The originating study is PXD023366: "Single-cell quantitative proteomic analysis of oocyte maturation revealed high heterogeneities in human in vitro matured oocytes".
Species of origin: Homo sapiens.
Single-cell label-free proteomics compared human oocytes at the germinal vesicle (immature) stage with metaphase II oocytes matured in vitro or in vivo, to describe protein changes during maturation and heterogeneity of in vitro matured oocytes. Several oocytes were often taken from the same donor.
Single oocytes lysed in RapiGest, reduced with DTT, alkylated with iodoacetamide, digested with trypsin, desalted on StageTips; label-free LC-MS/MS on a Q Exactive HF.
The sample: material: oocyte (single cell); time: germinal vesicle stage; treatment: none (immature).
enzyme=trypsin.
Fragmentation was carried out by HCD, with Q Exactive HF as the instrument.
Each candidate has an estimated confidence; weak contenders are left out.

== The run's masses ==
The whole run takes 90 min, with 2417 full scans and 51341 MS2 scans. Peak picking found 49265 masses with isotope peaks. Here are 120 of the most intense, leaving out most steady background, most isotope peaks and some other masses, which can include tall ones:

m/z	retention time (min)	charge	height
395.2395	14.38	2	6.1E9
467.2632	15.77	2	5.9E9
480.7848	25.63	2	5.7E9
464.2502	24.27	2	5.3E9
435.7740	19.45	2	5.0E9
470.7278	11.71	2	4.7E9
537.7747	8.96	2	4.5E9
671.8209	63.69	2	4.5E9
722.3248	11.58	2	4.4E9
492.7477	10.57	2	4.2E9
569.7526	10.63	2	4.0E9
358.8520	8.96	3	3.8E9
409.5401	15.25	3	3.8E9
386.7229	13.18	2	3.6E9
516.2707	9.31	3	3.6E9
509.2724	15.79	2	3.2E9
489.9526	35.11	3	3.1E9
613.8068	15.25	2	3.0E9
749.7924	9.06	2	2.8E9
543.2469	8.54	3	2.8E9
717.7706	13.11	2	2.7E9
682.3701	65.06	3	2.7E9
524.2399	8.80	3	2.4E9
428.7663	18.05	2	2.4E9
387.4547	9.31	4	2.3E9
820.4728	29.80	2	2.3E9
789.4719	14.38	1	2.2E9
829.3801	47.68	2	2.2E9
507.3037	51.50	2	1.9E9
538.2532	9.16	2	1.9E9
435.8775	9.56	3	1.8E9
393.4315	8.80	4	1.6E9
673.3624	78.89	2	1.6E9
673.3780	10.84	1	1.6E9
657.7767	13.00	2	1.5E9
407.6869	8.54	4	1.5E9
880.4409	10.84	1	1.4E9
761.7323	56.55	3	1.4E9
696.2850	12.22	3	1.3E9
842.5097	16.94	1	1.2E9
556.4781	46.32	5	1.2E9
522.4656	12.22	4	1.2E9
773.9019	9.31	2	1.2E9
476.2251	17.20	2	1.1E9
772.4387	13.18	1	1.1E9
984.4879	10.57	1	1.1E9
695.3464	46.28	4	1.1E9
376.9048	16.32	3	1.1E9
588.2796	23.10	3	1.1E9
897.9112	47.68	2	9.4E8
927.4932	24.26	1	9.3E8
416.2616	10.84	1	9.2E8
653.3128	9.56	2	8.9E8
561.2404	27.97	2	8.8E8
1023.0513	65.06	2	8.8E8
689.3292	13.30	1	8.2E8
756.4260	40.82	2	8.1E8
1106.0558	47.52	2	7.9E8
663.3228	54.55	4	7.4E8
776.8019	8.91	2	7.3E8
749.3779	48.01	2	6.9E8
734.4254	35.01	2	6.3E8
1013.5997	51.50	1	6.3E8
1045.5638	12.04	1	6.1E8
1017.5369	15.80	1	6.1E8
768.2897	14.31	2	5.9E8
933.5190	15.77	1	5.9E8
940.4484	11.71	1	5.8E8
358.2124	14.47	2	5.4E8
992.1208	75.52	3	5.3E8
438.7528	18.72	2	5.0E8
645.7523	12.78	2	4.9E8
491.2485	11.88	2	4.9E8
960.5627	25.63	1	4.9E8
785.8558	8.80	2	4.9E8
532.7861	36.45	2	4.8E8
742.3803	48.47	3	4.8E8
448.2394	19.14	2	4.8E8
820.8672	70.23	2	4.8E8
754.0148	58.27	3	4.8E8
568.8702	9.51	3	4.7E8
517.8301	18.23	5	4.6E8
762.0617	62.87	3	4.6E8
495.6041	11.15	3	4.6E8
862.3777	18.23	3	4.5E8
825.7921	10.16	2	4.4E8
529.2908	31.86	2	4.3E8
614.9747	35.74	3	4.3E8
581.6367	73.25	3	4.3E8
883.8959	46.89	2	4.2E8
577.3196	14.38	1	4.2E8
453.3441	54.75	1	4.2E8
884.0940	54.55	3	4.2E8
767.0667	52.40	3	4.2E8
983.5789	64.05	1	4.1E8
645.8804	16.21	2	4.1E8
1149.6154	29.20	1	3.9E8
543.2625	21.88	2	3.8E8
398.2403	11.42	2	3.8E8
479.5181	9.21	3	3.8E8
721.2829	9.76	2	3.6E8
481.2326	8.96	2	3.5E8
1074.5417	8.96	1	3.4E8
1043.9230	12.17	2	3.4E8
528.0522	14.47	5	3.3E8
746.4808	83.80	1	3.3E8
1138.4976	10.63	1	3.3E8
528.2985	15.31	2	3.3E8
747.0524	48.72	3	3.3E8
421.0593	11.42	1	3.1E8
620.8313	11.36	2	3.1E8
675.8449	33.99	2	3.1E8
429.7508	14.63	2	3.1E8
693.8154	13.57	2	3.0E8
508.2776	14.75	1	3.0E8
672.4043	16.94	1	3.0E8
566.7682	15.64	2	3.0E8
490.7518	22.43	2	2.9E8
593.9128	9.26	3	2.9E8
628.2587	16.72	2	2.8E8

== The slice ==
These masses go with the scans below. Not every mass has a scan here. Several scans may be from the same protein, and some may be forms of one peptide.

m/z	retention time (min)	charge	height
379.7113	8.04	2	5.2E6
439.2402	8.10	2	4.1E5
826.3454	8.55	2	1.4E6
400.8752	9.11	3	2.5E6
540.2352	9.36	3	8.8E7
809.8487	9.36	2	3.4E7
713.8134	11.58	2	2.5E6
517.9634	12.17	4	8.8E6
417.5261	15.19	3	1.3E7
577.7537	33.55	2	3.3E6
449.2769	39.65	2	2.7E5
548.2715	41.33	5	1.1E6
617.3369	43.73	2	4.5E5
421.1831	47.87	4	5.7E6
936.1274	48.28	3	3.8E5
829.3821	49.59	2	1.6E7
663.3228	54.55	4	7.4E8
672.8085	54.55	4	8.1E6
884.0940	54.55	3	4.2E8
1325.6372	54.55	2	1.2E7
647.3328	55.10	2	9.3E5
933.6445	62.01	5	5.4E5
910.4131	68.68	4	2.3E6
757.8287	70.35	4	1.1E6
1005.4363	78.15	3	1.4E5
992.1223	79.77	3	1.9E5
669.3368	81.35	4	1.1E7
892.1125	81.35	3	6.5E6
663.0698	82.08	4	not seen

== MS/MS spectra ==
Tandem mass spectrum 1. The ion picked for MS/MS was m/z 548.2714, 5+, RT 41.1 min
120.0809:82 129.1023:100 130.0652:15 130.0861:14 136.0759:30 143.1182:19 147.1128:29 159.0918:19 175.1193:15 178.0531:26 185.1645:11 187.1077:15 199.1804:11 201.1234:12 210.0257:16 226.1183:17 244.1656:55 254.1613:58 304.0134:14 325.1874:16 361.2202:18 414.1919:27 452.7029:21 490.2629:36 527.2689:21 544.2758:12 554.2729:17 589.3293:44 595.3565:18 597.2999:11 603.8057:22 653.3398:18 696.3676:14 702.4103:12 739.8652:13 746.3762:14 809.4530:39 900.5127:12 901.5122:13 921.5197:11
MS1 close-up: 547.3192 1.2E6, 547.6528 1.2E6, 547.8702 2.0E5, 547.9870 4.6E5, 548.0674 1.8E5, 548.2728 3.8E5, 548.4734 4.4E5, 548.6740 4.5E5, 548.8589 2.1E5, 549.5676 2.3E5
Peak assignments: 120.0809 immonium F; 129.1023 y(1)-H2O; 130.0861 y(1)-NH3; 147.1128 y(1); 185.1645 a(2); 527.2689 y(13)+++; 595.3565 b(5); 739.8652 y(12)++; 809.4530 b(7)
Peptide: LVRPEVDVM[Oxidation]CTAFHDNEETFLKK (60%); else other (40%)
From: Albumin (ALB, P02768), if the peptide is right

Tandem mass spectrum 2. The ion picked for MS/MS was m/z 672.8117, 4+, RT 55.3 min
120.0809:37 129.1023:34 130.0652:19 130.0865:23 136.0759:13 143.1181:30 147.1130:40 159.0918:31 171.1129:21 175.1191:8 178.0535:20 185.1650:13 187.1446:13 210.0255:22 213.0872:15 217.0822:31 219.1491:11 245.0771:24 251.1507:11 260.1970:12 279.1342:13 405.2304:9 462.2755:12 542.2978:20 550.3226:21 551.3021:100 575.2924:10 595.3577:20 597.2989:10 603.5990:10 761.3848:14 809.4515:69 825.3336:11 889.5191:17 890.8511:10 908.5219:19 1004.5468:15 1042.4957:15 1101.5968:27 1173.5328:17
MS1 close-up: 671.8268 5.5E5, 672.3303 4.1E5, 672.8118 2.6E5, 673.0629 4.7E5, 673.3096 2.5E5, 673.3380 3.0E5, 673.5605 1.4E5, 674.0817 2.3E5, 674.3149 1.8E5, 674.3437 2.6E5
Peak assignments: 120.0809 immonium F; 129.1023 y(1)-H2O; 130.0865 y(1)-NH3; 147.1130 y(1); 185.1650 a(2); 260.1970 y(2); 405.2304 b(7)++; 595.3577 b(5); 603.5990 b(15)+++; 809.4515 b(7); 825.3336 y(13)++; 890.8511 y(14)++; 908.5219 b(8)
Peptide: LVRPEVDVMC[Carbamidomethyl]TAFHDNEETFLK + a potassium ion in place of a proton (+37.956 Da) (site open) (40%); else other (60%)
From: Albumin (ALB, P02768), if the peptide is right

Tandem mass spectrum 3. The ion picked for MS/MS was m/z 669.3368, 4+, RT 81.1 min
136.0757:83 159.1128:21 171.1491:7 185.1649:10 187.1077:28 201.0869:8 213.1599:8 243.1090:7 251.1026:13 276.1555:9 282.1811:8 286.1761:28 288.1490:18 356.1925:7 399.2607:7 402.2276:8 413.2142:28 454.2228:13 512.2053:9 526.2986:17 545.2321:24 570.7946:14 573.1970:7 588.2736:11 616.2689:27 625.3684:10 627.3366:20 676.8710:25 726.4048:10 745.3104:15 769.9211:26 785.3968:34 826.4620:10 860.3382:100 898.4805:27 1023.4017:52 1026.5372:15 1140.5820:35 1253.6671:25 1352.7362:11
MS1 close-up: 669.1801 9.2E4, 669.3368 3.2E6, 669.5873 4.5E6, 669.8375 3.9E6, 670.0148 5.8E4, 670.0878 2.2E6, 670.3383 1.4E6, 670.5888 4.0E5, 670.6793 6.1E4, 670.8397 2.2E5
Peak assignments: 136.0757 immonium Y; 159.1128 internal SV-CO; 185.1649 internal VL-CO; 187.1077 internal SV; 201.0869 internal AE; 213.1599 internal VL; 243.1090 internal NQ; 276.1555 y(2); 286.1761 internal SVV; 288.1490 b(2); 356.1925 internal LNQ; 399.2607 internal LSVV; 413.2142 y(3); 512.2053 b(8)++; 526.2986 y(4); 545.2321 b(4); 570.7946 y(9)++; 573.1970 internal PC[Carbamidomethyl]AED; 588.2736 a(5); 616.2689 b(5); 625.3684 y(5); 627.3366 y(10)++; 676.8710 y(11)++; 726.4048 y(12)++; 745.3104 b(6); 769.9211 y(13)++; 785.3968 y(6); 826.4620 y(14)++; 860.3382 b(7); 898.4805 y(7); 1023.4017 b(8); 1026.5372 y(8); 1140.5820 y(9); 1253.6671 y(10); 1352.7362 y(11)
Peptide: RMPC[Carbamidomethyl]AEDYLSVVLNQLC[Carbamidomethyl]VLHEK (99%)
From: Albumin (ALB, P02768)

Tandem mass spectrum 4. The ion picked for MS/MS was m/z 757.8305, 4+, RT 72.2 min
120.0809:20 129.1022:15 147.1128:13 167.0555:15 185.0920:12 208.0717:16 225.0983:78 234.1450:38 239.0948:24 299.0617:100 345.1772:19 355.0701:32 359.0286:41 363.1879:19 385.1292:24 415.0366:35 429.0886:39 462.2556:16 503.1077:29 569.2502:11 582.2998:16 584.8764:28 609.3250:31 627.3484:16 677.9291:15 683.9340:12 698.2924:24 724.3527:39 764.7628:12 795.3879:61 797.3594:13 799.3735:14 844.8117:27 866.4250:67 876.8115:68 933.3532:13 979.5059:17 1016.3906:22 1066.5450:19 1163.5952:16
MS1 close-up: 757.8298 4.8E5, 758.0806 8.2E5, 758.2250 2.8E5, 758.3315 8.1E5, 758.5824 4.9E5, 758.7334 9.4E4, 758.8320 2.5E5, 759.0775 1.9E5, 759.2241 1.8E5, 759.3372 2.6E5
Peak assignments: 120.0809 immonium F; 129.1022 y(1)-H2O; 147.1128 y(1); 185.0920 internal PS; 225.0983 b(2); 234.1450 y(2); 345.1772 y(3)-H2O; 363.1879 y(3); 385.1292 b(3); 462.2556 y(4); 569.2502 b(5); 582.2998 y(11)++; 609.3250 y(5); 698.2924 b(6); 724.3527 y(6); 795.3879 y(7); 797.3594 b(7); 866.4250 y(8); 876.8115 b(15)++; 933.3532 b(16)++; 979.5059 y(9); 1016.3906 b(18)-H2O++; 1066.5450 y(10); 1163.5952 y(11)
Peptide: SHC[Carbamidomethyl]IAEVENDEM[Oxidation]PADLPSLAADFVESK with a potassium ion in place of a proton (+37.956 Da) (unlocalised) (90%)
From: Albumin (ALB, P02768)

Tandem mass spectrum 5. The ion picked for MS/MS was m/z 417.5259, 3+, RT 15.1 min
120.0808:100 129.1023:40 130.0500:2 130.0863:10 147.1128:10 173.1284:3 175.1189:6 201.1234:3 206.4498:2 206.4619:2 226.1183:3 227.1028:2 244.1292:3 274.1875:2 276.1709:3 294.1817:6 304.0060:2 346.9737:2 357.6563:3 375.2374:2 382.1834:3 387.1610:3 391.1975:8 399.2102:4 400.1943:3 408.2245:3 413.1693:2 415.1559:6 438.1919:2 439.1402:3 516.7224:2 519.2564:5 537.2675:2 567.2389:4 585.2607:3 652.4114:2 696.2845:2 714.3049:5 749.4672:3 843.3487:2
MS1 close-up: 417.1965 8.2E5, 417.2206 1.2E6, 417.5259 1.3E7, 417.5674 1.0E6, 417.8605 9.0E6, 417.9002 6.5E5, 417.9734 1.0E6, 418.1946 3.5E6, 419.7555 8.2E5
Peak assignments: no assignments
Peptide: none found

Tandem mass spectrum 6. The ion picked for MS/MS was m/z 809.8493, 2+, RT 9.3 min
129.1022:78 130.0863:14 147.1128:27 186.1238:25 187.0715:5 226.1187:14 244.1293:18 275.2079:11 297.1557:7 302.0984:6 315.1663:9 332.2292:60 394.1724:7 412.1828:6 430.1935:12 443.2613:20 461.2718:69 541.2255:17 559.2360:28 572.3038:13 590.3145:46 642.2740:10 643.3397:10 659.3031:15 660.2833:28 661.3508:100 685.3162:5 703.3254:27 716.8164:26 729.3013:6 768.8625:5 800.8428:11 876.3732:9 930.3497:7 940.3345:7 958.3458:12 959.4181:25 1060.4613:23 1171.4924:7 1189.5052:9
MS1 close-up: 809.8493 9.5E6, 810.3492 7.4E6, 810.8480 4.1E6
Peak assignments: 129.1022 y(1)-H2O; 130.0863 y(1)-NH3; 147.1128 y(1); 186.1238 internal GK; 187.0715 b(2); 244.1293 internal DK; 275.2079 y(2); 297.1557 internal EGK-H2O; 302.0984 b(3); 315.1663 internal EGK; 332.2292 y(3); 412.1828 b(4)-H2O; 430.1935 b(4); 443.2613 y(4)-H2O; 461.2718 y(4); 541.2255 b(5)-H2O; 559.2360 b(5); 572.3038 y(5)-H2O; 590.3145 y(5); 642.2740 b(6)-H2O; 643.3397 y(6)-H2O; 659.3031 y(11)++; 660.2833 b(6); 661.3508 y(6); 716.8164 y(12)++; 800.8428 p-H2O++; 930.3497 a(8); 940.3345 b(8)-H2O; 958.3458 b(8); 959.4181 y(8); 1060.4613 y(9); 1171.4924 y(10)-H2O; 1189.5052 y(10)
Peptide: ADDKETC[Trioxidation]FAEEGKK (90%)
From: Albumin (ALB, P02768)

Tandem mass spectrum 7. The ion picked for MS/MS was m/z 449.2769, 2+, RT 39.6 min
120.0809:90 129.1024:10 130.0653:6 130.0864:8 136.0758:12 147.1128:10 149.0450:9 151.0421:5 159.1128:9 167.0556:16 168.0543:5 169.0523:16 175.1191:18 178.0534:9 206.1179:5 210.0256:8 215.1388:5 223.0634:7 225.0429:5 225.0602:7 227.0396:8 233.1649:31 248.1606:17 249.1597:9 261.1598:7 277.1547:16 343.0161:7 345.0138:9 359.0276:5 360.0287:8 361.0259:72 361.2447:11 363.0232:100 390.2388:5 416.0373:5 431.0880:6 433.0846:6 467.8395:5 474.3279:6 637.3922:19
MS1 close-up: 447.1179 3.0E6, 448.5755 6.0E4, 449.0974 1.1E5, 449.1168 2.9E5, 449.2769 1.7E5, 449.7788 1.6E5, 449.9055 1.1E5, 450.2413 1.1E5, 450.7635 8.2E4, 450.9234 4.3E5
Peak assignments: 120.0809 immonium F; 129.1024 y(1)-H2O; 130.0864 y(1)-NH3; 136.0758 immonium Y; 147.1128 y(1); 233.1649 a(2); 248.1606 y(2); 261.1598 b(2); 361.2447 y(3); 390.2388 internal LYI; 474.3279 y(4); 637.3922 y(5)
Peptide: FLYIITK (50%); else FLYLLTK (50%)
Leucine and isoleucine cannot be told apart here.
From: Tubulin-specific chaperone D (TBCD, Q9BTW9) (or a close relative)

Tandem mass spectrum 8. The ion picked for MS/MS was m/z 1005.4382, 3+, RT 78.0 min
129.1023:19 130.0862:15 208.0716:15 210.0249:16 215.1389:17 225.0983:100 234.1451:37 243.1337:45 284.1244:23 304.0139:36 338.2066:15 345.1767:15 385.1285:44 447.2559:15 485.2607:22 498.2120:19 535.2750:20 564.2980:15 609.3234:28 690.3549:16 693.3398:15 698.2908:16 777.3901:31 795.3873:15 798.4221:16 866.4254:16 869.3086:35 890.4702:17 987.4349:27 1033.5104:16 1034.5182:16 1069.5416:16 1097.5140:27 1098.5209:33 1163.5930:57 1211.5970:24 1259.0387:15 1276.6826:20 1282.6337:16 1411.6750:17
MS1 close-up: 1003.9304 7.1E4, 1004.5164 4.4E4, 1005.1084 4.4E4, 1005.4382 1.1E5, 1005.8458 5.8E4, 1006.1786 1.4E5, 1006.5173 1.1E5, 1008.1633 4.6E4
Peak assignments: 129.1023 y(1)-H2O; 130.0862 y(1)-NH3; 225.0983 b(2); 234.1451 y(2); 284.1244 internal PAD; 345.1767 y(3)-H2O; 385.1285 b(3); 498.2120 b(4); 609.3234 y(5); 698.2908 b(6); 795.3873 y(7); 866.4254 y(8); 1163.5930 y(11); 1259.0387 y(23)++; 1276.6826 y(12)
Peptide: SHC[Carbamidomethyl]IAEVENDEM[Oxidation]PADLPSLAADFVESK with an aluminium ion in place of three protons (+23.958 Da) (unlocalised) (40%); else other (60%)
From: Albumin (ALB, P02768), if the peptide is right

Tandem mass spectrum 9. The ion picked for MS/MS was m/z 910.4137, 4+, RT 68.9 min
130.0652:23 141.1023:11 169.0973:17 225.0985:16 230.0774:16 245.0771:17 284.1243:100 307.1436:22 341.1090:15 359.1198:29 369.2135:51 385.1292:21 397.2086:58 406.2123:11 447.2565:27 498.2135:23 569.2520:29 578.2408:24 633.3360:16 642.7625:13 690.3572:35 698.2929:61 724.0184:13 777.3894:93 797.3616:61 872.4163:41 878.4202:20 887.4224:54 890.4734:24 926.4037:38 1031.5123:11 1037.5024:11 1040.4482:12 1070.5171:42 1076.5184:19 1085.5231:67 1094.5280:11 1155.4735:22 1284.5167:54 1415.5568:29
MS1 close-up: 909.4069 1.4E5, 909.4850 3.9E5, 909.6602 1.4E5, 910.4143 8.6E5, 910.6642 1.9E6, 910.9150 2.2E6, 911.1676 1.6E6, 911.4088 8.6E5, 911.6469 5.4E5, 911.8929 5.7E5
Peak assignments: 141.1023 internal PA-CO; 169.0973 internal PA; 225.0985 b(2); 230.0774 internal ND; 245.0771 internal DE; 284.1243 internal PAD; 307.1436 y(2); 341.1090 internal END-H2O; 359.1198 internal END; 369.2135 internal PSLA; 385.1292 b(3); 397.2086 internal PADL; 406.2123 y(3); 498.2135 b(4); 569.2520 b(5); 578.2408 b(10)++; 642.7625 b(11)++; 698.2929 b(6); 797.3616 b(7); 926.4037 b(8); 1040.4482 b(9); 1155.4735 b(10); 1284.5167 b(11); 1415.5568 b(12)
Peptide: SHC[Carbamidomethyl]IAEVENDEMPADLPSLAADFVESK[Hex]DVC[Carbamidomethyl]K (35%); else other (65%)
From: Albumin (ALB, P02768), if the peptide is right

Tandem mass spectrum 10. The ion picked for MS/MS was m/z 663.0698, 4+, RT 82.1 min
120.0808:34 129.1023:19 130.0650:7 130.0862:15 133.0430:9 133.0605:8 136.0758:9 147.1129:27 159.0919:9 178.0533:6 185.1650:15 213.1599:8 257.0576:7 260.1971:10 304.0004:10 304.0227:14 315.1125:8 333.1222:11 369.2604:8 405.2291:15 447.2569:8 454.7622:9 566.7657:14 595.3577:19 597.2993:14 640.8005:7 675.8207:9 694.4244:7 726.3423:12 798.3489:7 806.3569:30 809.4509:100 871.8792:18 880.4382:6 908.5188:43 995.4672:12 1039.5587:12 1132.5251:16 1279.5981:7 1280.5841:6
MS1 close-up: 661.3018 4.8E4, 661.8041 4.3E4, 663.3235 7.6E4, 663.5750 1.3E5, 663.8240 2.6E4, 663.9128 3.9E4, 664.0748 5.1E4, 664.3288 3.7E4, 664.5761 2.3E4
Peak assignments: no assignments
Peptide: unidentified

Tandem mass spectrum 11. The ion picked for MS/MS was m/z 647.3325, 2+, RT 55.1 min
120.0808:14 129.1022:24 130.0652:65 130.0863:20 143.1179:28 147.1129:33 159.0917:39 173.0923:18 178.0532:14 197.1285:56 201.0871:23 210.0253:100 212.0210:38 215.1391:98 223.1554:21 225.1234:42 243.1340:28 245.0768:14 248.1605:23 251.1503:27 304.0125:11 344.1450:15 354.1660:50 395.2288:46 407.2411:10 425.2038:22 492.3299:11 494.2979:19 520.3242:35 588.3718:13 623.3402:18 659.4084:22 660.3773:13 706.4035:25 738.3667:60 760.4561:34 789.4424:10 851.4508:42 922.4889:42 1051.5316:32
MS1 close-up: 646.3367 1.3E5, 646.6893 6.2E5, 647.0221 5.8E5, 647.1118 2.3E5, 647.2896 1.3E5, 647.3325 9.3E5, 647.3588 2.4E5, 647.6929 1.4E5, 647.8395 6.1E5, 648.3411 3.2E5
Peak assignments: 120.0808 immonium F; 129.1022 y(1)-H2O; 130.0863 y(1)-NH3; 147.1129 y(1); 173.0923 internal EA-CO; 201.0871 internal EA; 215.1391 a(2); 225.1234 b(2)-H2O; 243.1340 b(2); 245.0768 internal DE; 248.1605 y(2); 344.1450 internal DEV; 354.1660 b(3)-H2O; 395.2288 y(3); 425.2038 b(4)-H2O; 494.2979 y(4); 623.3402 y(5); 738.3667 y(6); 851.4508 y(7); 922.4889 y(8); 1051.5316 y(9)
Peptide: ELEALDEVFTK (99%)
From: Neudesin (NENF, Q9UMX5)
Looks chimeric with: HLVGLWTADNATATNLLK (3+), giving 251.1503 b(2); 407.2411 b(4); 520.3242 b(5); 588.3718 y(5); 659.4084 y(6); 706.4035 b(6); 760.4561 y(7)

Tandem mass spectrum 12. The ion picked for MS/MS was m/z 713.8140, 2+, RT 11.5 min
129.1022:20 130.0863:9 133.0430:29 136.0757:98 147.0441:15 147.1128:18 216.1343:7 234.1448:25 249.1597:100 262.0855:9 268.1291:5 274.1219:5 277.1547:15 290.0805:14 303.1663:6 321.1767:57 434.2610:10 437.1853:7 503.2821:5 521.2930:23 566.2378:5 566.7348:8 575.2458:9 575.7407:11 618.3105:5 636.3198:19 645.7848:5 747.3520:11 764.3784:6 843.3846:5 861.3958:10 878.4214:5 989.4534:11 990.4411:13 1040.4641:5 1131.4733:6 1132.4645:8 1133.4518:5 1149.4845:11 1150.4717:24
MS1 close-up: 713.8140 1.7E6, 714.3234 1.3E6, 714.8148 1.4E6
Peak assignments: no assignments
Peptide: none found

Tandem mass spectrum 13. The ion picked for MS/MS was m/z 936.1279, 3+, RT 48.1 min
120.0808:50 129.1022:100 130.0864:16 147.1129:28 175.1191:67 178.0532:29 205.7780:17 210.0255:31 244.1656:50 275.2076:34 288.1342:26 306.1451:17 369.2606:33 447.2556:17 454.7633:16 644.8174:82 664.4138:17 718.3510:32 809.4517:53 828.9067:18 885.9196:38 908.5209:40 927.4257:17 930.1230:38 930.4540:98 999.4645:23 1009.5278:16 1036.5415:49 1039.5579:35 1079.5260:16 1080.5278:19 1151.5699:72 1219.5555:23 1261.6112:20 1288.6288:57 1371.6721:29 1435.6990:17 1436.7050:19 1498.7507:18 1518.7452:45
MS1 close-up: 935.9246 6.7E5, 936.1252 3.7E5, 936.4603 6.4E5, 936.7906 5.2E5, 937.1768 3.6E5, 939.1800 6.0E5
Peak assignments: 120.0808 immonium F; 129.1022 y(1)-H2O; 130.0864 y(1)-NH3; 147.1129 y(1); 275.2076 y(2); 369.2606 b(3); 454.7633 b(8)++; 644.8174 y(10)++; 664.4138 y(5); 718.3510 y(11)++; 809.4517 b(7); 885.9196 b(15)++; 908.5209 b(8); 930.1230 p-H2O+++; 930.4540 p-NH3+++; 999.4645 y(16)++; 1036.5415 y(8); 1039.5579 b(9); 1151.5699 y(9); 1219.5555 y(20)++; 1288.6288 y(10); 1371.6721 b(12); 1435.6990 y(11); 1436.7050 y(11) M+1; 1518.7452 b(13)
Peptide: LVRPEVDVMC[Carbamidomethyl]TAFHDNEET[Formyl]FLKK (85%); else other (15%)
From: Albumin (ALB, P02768)

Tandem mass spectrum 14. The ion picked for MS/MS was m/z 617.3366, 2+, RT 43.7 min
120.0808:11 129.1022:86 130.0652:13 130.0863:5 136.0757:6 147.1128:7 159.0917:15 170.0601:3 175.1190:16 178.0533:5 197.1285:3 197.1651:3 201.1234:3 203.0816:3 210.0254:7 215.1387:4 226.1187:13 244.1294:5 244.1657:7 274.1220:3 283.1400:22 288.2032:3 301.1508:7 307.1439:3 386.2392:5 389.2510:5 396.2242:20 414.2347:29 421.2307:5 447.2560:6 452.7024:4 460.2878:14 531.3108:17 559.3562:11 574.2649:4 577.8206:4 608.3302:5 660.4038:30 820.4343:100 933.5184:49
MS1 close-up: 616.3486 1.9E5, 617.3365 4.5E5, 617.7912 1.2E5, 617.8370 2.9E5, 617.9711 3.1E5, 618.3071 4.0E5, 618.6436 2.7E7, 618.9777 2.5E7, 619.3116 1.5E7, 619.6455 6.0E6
Peak assignments: 175.1190 y(1); 197.1285 internal TL-H2O; 201.1234 internal TV; 215.1387 internal TL; 244.1294 internal DK; 274.1220 internal LC[Carbamidomethyl]; 283.1400 b(3)-H2O; 288.2032 y(2); 301.1508 b(3); 386.2392 a(4); 389.2510 y(3); 396.2242 b(4)-H2O; 414.2347 b(4); 460.2878 y(4); 531.3108 y(9)++; 559.3562 y(5); 574.2649 b(5); 608.3302 p-H2O++; 660.4038 y(6); 820.4343 y(7); 933.5184 y(8)
Peptide: GDKLC[Carbamidomethyl]TVATLR (99%)
From: Albumin (ALB, P02768)

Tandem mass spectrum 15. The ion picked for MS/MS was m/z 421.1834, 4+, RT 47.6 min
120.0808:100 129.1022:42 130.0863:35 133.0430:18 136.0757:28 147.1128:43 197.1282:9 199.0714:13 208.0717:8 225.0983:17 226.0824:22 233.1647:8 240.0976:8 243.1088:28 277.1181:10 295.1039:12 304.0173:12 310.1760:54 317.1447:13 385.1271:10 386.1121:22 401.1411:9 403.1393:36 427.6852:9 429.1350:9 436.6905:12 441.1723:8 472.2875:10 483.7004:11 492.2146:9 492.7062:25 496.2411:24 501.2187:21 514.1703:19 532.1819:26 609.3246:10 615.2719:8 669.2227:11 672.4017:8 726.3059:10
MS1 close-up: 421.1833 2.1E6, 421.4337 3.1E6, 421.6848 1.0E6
Peak assignments: no assignments
Peptide: no confident match

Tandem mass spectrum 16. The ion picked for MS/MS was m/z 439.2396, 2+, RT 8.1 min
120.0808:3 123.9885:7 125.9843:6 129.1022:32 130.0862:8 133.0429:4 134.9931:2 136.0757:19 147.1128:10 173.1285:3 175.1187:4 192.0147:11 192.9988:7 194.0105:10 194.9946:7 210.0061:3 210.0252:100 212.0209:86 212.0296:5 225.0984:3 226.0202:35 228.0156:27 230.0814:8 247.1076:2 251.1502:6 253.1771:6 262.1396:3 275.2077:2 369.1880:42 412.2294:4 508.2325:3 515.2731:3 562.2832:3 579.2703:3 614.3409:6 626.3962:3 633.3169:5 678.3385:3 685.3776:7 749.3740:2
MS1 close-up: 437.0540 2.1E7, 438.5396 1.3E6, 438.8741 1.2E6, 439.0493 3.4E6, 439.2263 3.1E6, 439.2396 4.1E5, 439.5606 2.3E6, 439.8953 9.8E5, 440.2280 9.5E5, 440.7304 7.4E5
Peak assignments: 175.1187 y(1); 508.2325 y(3); 515.2731 y(4)-CH4SO; 579.2703 y(4); 614.3409 y(5)-CH4SO; 678.3385 y(5); 685.3776 y(6)-CH4SO; 749.3740 y(6)
Peptide: KAVAWM[Oxidation]R (90%)
From: von Willebrand factor A domain-containing protein 5A (VWA5A, O00534)

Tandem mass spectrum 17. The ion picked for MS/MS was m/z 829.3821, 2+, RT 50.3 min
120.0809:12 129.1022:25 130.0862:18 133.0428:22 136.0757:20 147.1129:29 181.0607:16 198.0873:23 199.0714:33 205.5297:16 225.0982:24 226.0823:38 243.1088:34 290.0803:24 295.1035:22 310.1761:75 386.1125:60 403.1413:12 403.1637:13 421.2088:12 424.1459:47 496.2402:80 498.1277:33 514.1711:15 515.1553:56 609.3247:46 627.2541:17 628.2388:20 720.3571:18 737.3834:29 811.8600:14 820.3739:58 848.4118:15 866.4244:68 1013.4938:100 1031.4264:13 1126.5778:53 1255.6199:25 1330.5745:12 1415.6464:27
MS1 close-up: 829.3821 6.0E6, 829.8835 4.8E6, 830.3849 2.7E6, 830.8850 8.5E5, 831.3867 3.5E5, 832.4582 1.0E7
Peak assignments: 120.0809 immonium F; 129.1022 y(1)-H2O; 130.0862 y(1)-NH3; 133.0428 immonium C(cam); 136.0757 immonium Y; 147.1129 y(1); 225.0982 b(2)-H2O; 226.0823 b(2)-NH3; 243.1088 b(2); 290.0803 internal C[Carbamidomethyl]E; 310.1761 y(2); 386.1125 b(3)-NH3; 403.1413 b(3); 403.1637 internal C[Carbamidomethyl]EL; 421.2088 y(3)-H2O; 496.2402 y(4); 514.1711 b(4)-H2O; 515.1553 b(4)-NH3; 609.3247 y(5); 627.2541 b(5)-H2O; 628.2388 b(5)-NH3; 720.3571 y(6)-NH3; 737.3834 y(6); 820.3739 p-H2O++; 848.4118 y(7)-H2O; 866.4244 y(7); 1013.4938 y(8); 1031.4264 b(8)-H2O; 1126.5778 y(9); 1255.6199 y(10); 1330.5745 b(11)-H2O; 1415.6464 y(11)
Peptide: QNC[Carbamidomethyl]ELFEQLGEYK (99%)
From: Albumin (ALB, P02768)

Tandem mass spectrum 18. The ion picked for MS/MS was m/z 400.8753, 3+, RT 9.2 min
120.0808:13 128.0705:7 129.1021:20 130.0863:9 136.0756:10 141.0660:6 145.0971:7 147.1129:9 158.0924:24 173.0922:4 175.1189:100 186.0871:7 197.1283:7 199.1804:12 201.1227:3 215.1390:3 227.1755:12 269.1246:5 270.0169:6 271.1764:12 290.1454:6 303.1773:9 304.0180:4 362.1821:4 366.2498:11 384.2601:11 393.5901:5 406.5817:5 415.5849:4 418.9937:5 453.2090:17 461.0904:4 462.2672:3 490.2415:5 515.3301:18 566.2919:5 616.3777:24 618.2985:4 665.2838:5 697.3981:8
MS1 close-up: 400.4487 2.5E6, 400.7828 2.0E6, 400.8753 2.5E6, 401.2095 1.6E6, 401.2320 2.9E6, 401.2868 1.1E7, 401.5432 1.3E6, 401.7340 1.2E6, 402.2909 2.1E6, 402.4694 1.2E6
Peak assignments: 136.0756 immonium Y; 158.0924 y(1)-NH3; 175.1189 y(1); 290.1454 y(2); 362.1821 b(3)-NH3; 453.2090 y(3); 490.2415 b(4)-NH3; 566.2919 y(4); 618.2985 b(5)-NH3
Peptide: QIHQQLYDR (99%)
From: Tubulin-specific chaperone D (TBCD, Q9BTW9)

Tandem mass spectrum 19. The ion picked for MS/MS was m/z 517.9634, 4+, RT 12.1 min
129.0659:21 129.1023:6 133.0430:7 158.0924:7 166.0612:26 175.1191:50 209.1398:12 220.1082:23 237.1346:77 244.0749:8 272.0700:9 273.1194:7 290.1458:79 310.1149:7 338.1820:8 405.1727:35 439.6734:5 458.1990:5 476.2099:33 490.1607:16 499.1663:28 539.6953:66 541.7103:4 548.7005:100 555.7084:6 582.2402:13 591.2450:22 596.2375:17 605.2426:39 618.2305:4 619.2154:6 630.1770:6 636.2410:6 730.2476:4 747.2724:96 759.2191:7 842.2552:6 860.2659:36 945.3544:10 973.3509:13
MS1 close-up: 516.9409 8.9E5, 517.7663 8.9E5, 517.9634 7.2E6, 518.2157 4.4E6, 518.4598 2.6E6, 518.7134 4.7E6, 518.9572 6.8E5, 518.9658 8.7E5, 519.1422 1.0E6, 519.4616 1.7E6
Peak assignments: 133.0430 immonium C(cam); 158.0924 y(1)-NH3; 175.1191 y(1); 209.1398 a(2); 237.1346 b(2); 244.0749 internal E[Dehydrated]C[Carbamidomethyl]-CO; 272.0700 internal E[Dehydrated]C[Carbamidomethyl]; 273.1194 y(2)-NH3; 290.1458 y(2); 310.1149 internal HGD; 338.1820 b(3); 405.1727 y(3); 458.1990 y(4)-H2O; 476.2099 y(4); 539.6953 b(9)-H2O++; 548.7005 b(9)++; 596.2375 b(10)-H2O++; 605.2426 b(10)++; 618.2305 y(5)-H2O; 619.2154 y(5)-NH3; 636.2410 y(5); 730.2476 y(6)-NH3; 747.2724 y(6)
Peptide: VHTEC[Carbamidomethyl]C[Carbamidomethyl]HGDLLE[Dehydrated]C[Carbamidomethyl]ADDR (85%); else other (15%)
From: Albumin (ALB, P02768)

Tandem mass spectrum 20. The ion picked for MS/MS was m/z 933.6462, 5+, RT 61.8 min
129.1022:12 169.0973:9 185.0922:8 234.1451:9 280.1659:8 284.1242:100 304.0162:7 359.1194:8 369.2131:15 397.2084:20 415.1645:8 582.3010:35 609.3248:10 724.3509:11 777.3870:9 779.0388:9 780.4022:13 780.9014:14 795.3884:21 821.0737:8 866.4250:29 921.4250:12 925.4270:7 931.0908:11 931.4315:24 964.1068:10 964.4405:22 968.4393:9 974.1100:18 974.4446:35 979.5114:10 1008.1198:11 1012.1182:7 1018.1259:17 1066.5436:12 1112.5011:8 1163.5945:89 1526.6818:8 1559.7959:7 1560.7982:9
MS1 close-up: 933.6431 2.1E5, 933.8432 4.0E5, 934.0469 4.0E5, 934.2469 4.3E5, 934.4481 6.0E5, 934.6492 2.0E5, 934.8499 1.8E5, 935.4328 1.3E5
Peak assignments: 129.1022 y(1)-H2O; 234.1451 y(2); 284.1242 internal PAD; 359.1194 internal END; 369.2131 internal PSLA; 397.2084 internal PADL; 415.1645 internal MPAD; 582.3010 y(11)++; 609.3248 y(5); 724.3509 y(6); 780.4022 y(15)++; 780.9014 y(15)++ M+1; 795.3884 y(7); 866.4250 y(8); 979.5114 y(9); 1066.5436 y(10); 1163.5945 y(11); 1559.7959 y(15); 1560.7982 y(15) M+1
Peptide: LK[Hex]EC[Carbamidomethyl]C[Carbamidomethyl]EKPLLEKSHC[Carbamidomethyl]IAEVENDEMPADLPSLAADFVESK (20%); else LKEC[Carbamidomethyl]C[Carbamidomethyl]EKPLLEK[Hex]SHC[Carbamidomethyl]IAEVENDEMPADLPSLAADFVESK (10%); else other (70%)
Positional isomers that this scan does not fully resolve.
From: Albumin (ALB, P02768), if the peptide is right

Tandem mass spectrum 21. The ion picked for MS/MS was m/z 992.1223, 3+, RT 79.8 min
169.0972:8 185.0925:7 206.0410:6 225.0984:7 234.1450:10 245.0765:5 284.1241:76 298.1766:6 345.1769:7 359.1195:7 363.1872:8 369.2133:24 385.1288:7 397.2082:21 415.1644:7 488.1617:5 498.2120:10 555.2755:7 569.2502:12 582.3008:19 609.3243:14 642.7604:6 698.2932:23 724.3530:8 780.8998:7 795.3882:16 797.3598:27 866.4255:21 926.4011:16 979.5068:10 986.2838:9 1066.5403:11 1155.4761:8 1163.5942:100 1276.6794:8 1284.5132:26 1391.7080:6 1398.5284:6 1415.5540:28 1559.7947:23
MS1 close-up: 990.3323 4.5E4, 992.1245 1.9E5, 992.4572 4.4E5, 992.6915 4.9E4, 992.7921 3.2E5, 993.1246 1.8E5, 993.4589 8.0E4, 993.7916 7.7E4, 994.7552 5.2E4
Relative to scan 4, this peptide measures about 53.95 Da lighter. Shared peaks include that scan's y(5), y(6), y(7), y(8), y(9), y(10), y(11) and y(11)++.
Peak assignments: 169.0972 internal PA; 185.0925 internal PS; 225.0984 b(2); 234.1450 y(2); 245.0765 internal DE; 284.1241 internal PAD; 298.1766 internal LPS; 345.1769 y(3)-H2O; 359.1195 internal END; 363.1872 y(3); 369.2133 internal PSLA; 385.1288 b(3); 397.2082 internal PADL; 415.1644 internal MPAD; 488.1617 internal ENDE; 498.2120 b(4); 555.2755 internal PSLAAD; 569.2502 b(5); 582.3008 y(11)++; 609.3243 y(5); 642.7604 b(11)++; 698.2932 b(6); 724.3530 y(6); 795.3882 y(7); 797.3598 b(7); 866.4255 y(8); 926.4011 b(8); 979.5068 y(9); 1066.5403 y(10); 1155.4761 b(10); 1163.5942 y(11); 1276.6794 y(12); 1284.5132 b(11); 1391.7080 y(13); 1398.5284 b(12)-NH3; 1415.5540 b(12); 1559.7947 y(15)
Peptide: SHC[Carbamidomethyl]IAEVENDEMPADLPSLAADFVESK (99%)
From: Albumin (ALB, P02768)

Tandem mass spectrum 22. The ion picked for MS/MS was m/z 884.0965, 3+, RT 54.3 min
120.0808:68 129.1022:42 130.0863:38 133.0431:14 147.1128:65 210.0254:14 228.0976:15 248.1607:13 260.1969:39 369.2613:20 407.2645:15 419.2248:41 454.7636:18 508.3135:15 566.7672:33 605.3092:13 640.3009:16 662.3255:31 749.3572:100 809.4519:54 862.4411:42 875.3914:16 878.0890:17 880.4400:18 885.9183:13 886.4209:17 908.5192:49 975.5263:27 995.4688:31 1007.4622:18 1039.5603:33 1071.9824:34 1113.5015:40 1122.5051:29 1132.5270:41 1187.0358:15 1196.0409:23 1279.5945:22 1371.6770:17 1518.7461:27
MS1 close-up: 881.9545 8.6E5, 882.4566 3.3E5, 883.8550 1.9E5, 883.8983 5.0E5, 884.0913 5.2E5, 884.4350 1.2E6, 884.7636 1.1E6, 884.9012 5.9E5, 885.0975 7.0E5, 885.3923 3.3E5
Relative to scan 13, this peptide measures about 156.09 Da lighter. Shared peaks include that scan's b(7), b(8), b(8)++, b(9), b(12), b(13), b(15)++ and y(1). Moved by the same mass, divided by the ion's charge: scan 13's y(5) to 508.3135 (y(4) here), y(8) to 880.4400 (y(7) here), y(9) to 995.4688 (y(8) here), y(10) to 1132.5270 (y(9) here), y(10)++ to 566.7672 (y(9)++ here).
Peak assignments: 120.0808 immonium F; 129.1022 y(1)-H2O; 130.0863 y(1)-NH3; 133.0431 immonium C(cam); 147.1128 y(1); 260.1969 y(2); 369.2613 b(3); 407.2645 y(3); 454.7636 b(8)++; 508.3135 y(4); 566.7672 y(9)++; 640.3009 y(10)++; 809.4519 b(7); 878.0890 p-H2O+++; 880.4400 y(7); 885.9183 b(15)++; 886.4209 b(15)++ M+1; 908.5192 b(8); 995.4688 y(8); 1007.4622 b(17)++; 1039.5603 b(9); 1071.9824 b(18)++; 1113.5015 b(19)-H2O++; 1122.5051 b(19)++; 1132.5270 y(9); 1187.0358 b(20)-H2O++; 1196.0409 b(20)++; 1279.5945 y(10); 1371.6770 b(12); 1518.7461 b(13)
Peptide: LVRPEVDVMC[Carbamidomethyl]TAFHDNEETFLK (99%)
From: Albumin (ALB, P02768)

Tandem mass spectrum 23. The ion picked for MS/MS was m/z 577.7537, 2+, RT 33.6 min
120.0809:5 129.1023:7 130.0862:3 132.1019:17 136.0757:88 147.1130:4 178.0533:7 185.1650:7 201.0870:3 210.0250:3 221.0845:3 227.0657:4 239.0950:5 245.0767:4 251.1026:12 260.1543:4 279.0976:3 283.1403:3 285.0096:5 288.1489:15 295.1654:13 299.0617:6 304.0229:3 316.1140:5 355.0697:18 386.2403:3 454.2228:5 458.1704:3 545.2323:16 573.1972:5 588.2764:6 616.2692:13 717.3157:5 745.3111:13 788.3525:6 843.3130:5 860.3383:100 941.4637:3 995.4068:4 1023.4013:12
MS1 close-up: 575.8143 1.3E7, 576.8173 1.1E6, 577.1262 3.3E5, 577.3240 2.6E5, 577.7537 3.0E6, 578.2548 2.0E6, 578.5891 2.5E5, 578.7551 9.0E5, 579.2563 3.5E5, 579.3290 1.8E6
Relative to scan 3, this peptide measures about 1519.83 Da lighter. Recurring here: scan 3's b(2), b(4), b(5), b(6), b(7) and b(8).
Peak assignments: 132.1019 y(1); 136.0757 immonium Y; 201.0870 internal AE; 227.0657 internal ED-H2O; 245.0767 internal ED; 251.1026 internal DY-CO; 260.1543 a(2); 279.0976 internal DY; 288.1489 b(2); 295.1654 y(2); 316.1140 internal AED; 458.1704 internal PC[Carbamidomethyl]AE; 545.2323 b(4); 573.1972 internal PC[Carbamidomethyl]AED; 588.2764 a(5); 616.2692 b(5); 717.3157 a(6); 745.3111 b(6); 843.3130 b(7)-NH3; 860.3383 b(7); 995.4068 a(8); 1023.4013 b(8)
Peptide: RMPC[Carbamidomethyl]AEDYL (99%)
From: Albumin (ALB, P02768)

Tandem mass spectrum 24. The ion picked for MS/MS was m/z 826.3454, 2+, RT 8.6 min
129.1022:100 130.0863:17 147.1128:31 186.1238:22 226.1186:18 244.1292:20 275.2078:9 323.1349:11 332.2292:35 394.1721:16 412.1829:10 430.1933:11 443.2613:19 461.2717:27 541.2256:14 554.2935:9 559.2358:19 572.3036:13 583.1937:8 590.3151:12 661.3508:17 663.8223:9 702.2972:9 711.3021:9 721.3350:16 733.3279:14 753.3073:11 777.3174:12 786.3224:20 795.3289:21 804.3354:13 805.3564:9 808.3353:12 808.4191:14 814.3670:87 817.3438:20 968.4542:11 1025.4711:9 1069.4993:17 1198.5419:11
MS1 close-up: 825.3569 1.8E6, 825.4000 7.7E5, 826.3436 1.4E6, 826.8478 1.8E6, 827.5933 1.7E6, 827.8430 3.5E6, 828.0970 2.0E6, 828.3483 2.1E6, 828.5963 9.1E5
Peak assignments: no assignments
Peptide: no confident match

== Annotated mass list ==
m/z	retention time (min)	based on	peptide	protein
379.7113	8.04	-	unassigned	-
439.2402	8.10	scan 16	KAVAWM[Oxidation]R	VWA5A
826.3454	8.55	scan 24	unassigned	-
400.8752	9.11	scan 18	QIHQQLYDR	TBCD
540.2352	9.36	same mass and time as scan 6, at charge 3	ADDKETC[Trioxidation]FAEEGKK	ALB
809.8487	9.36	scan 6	ADDKETC[Trioxidation]FAEEGKK	ALB
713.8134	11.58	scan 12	unassigned	-
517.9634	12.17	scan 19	VHTEC[Carbamidomethyl]C[Carbamidomethyl]HGDLLE[Dehydrated]C[Carbamidomethyl]ADDR	ALB
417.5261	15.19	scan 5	unassigned	-
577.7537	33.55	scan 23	RMPC[Carbamidomethyl]AEDYL	ALB
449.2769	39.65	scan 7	FLYIITK (I or L uncertain)	TBCD (or a close relative)
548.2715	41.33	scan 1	LVRPEVDVM[Oxidation]CTAFHDNEETFLKK (uncertain)	ALB, if the peptide is right
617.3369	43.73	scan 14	GDKLC[Carbamidomethyl]TVATLR	ALB
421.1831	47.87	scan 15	unassigned	-
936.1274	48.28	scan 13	LVRPEVDVMC[Carbamidomethyl]TAFHDNEET[Formyl]FLKK	ALB
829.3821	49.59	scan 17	QNC[Carbamidomethyl]ELFEQLGEYK	ALB
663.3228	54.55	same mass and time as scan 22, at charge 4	LVRPEVDVMC[Carbamidomethyl]TAFHDNEETFLK	ALB
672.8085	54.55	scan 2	LVRPEVDVMC[Carbamidomethyl]TAFHDNEETFLK with a potassium ion in place of a proton (+37.956 Da); the site is not settled (only a guess)	ALB, if the peptide is right
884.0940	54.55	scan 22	LVRPEVDVMC[Carbamidomethyl]TAFHDNEETFLK	ALB
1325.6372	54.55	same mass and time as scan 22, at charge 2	LVRPEVDVMC[Carbamidomethyl]TAFHDNEETFLK	ALB
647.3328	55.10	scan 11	ELEALDEVFTK	NENF
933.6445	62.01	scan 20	LK[Hex]EC[Carbamidomethyl]C[Carbamidomethyl]EKPLLEKSHC[Carbamidomethyl]IAEVENDEMPADLPSLAADFVESK (only a guess)	ALB, if the peptide is right
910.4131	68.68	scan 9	SHC[Carbamidomethyl]IAEVENDEMPADLPSLAADFVESK[Hex]DVC[Carbamidomethyl]K (only a guess)	ALB, if the peptide is right
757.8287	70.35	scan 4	SHC[Carbamidomethyl]IAEVENDEM[Oxidation]PADLPSLAADFVESK, carrying a potassium ion in place of a proton (+37.956 Da) at an undetermined site	ALB
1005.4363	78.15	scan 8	SHC[Carbamidomethyl]IAEVENDEM[Oxidation]PADLPSLAADFVESK plus an aluminium ion in place of three protons (+23.958 Da), site not determined (only a guess)	ALB, if the peptide is right
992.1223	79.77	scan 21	SHC[Carbamidomethyl]IAEVENDEMPADLPSLAADFVESK	ALB
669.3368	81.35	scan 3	RMPC[Carbamidomethyl]AEDYLSVVLNQLC[Carbamidomethyl]VLHEK	ALB
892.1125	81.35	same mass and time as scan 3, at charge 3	RMPC[Carbamidomethyl]AEDYLSVVLNQLC[Carbamidomethyl]VLHEK	ALB
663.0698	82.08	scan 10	unassigned	-

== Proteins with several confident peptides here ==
- Scans 3, 4, 6, 13, 14, 17, 19, 21, 22 and 23: 9 peptides of Albumin (ALB, P02768). These scans cover residues 95-105, 139-161, 265-281, 311-337, 414-426, 469-490 and 585-598 of its 609 residues. Scans 1, 2, 8, 9 and 20 may belong here too.
- Scans 7 and 18: 2 peptides of Tubulin-specific chaperone D (TBCD, Q9BTW9). These scans cover residues 105-111 and 657-665 of its 1192 residues. 1 of the peptides could also come from a close relative.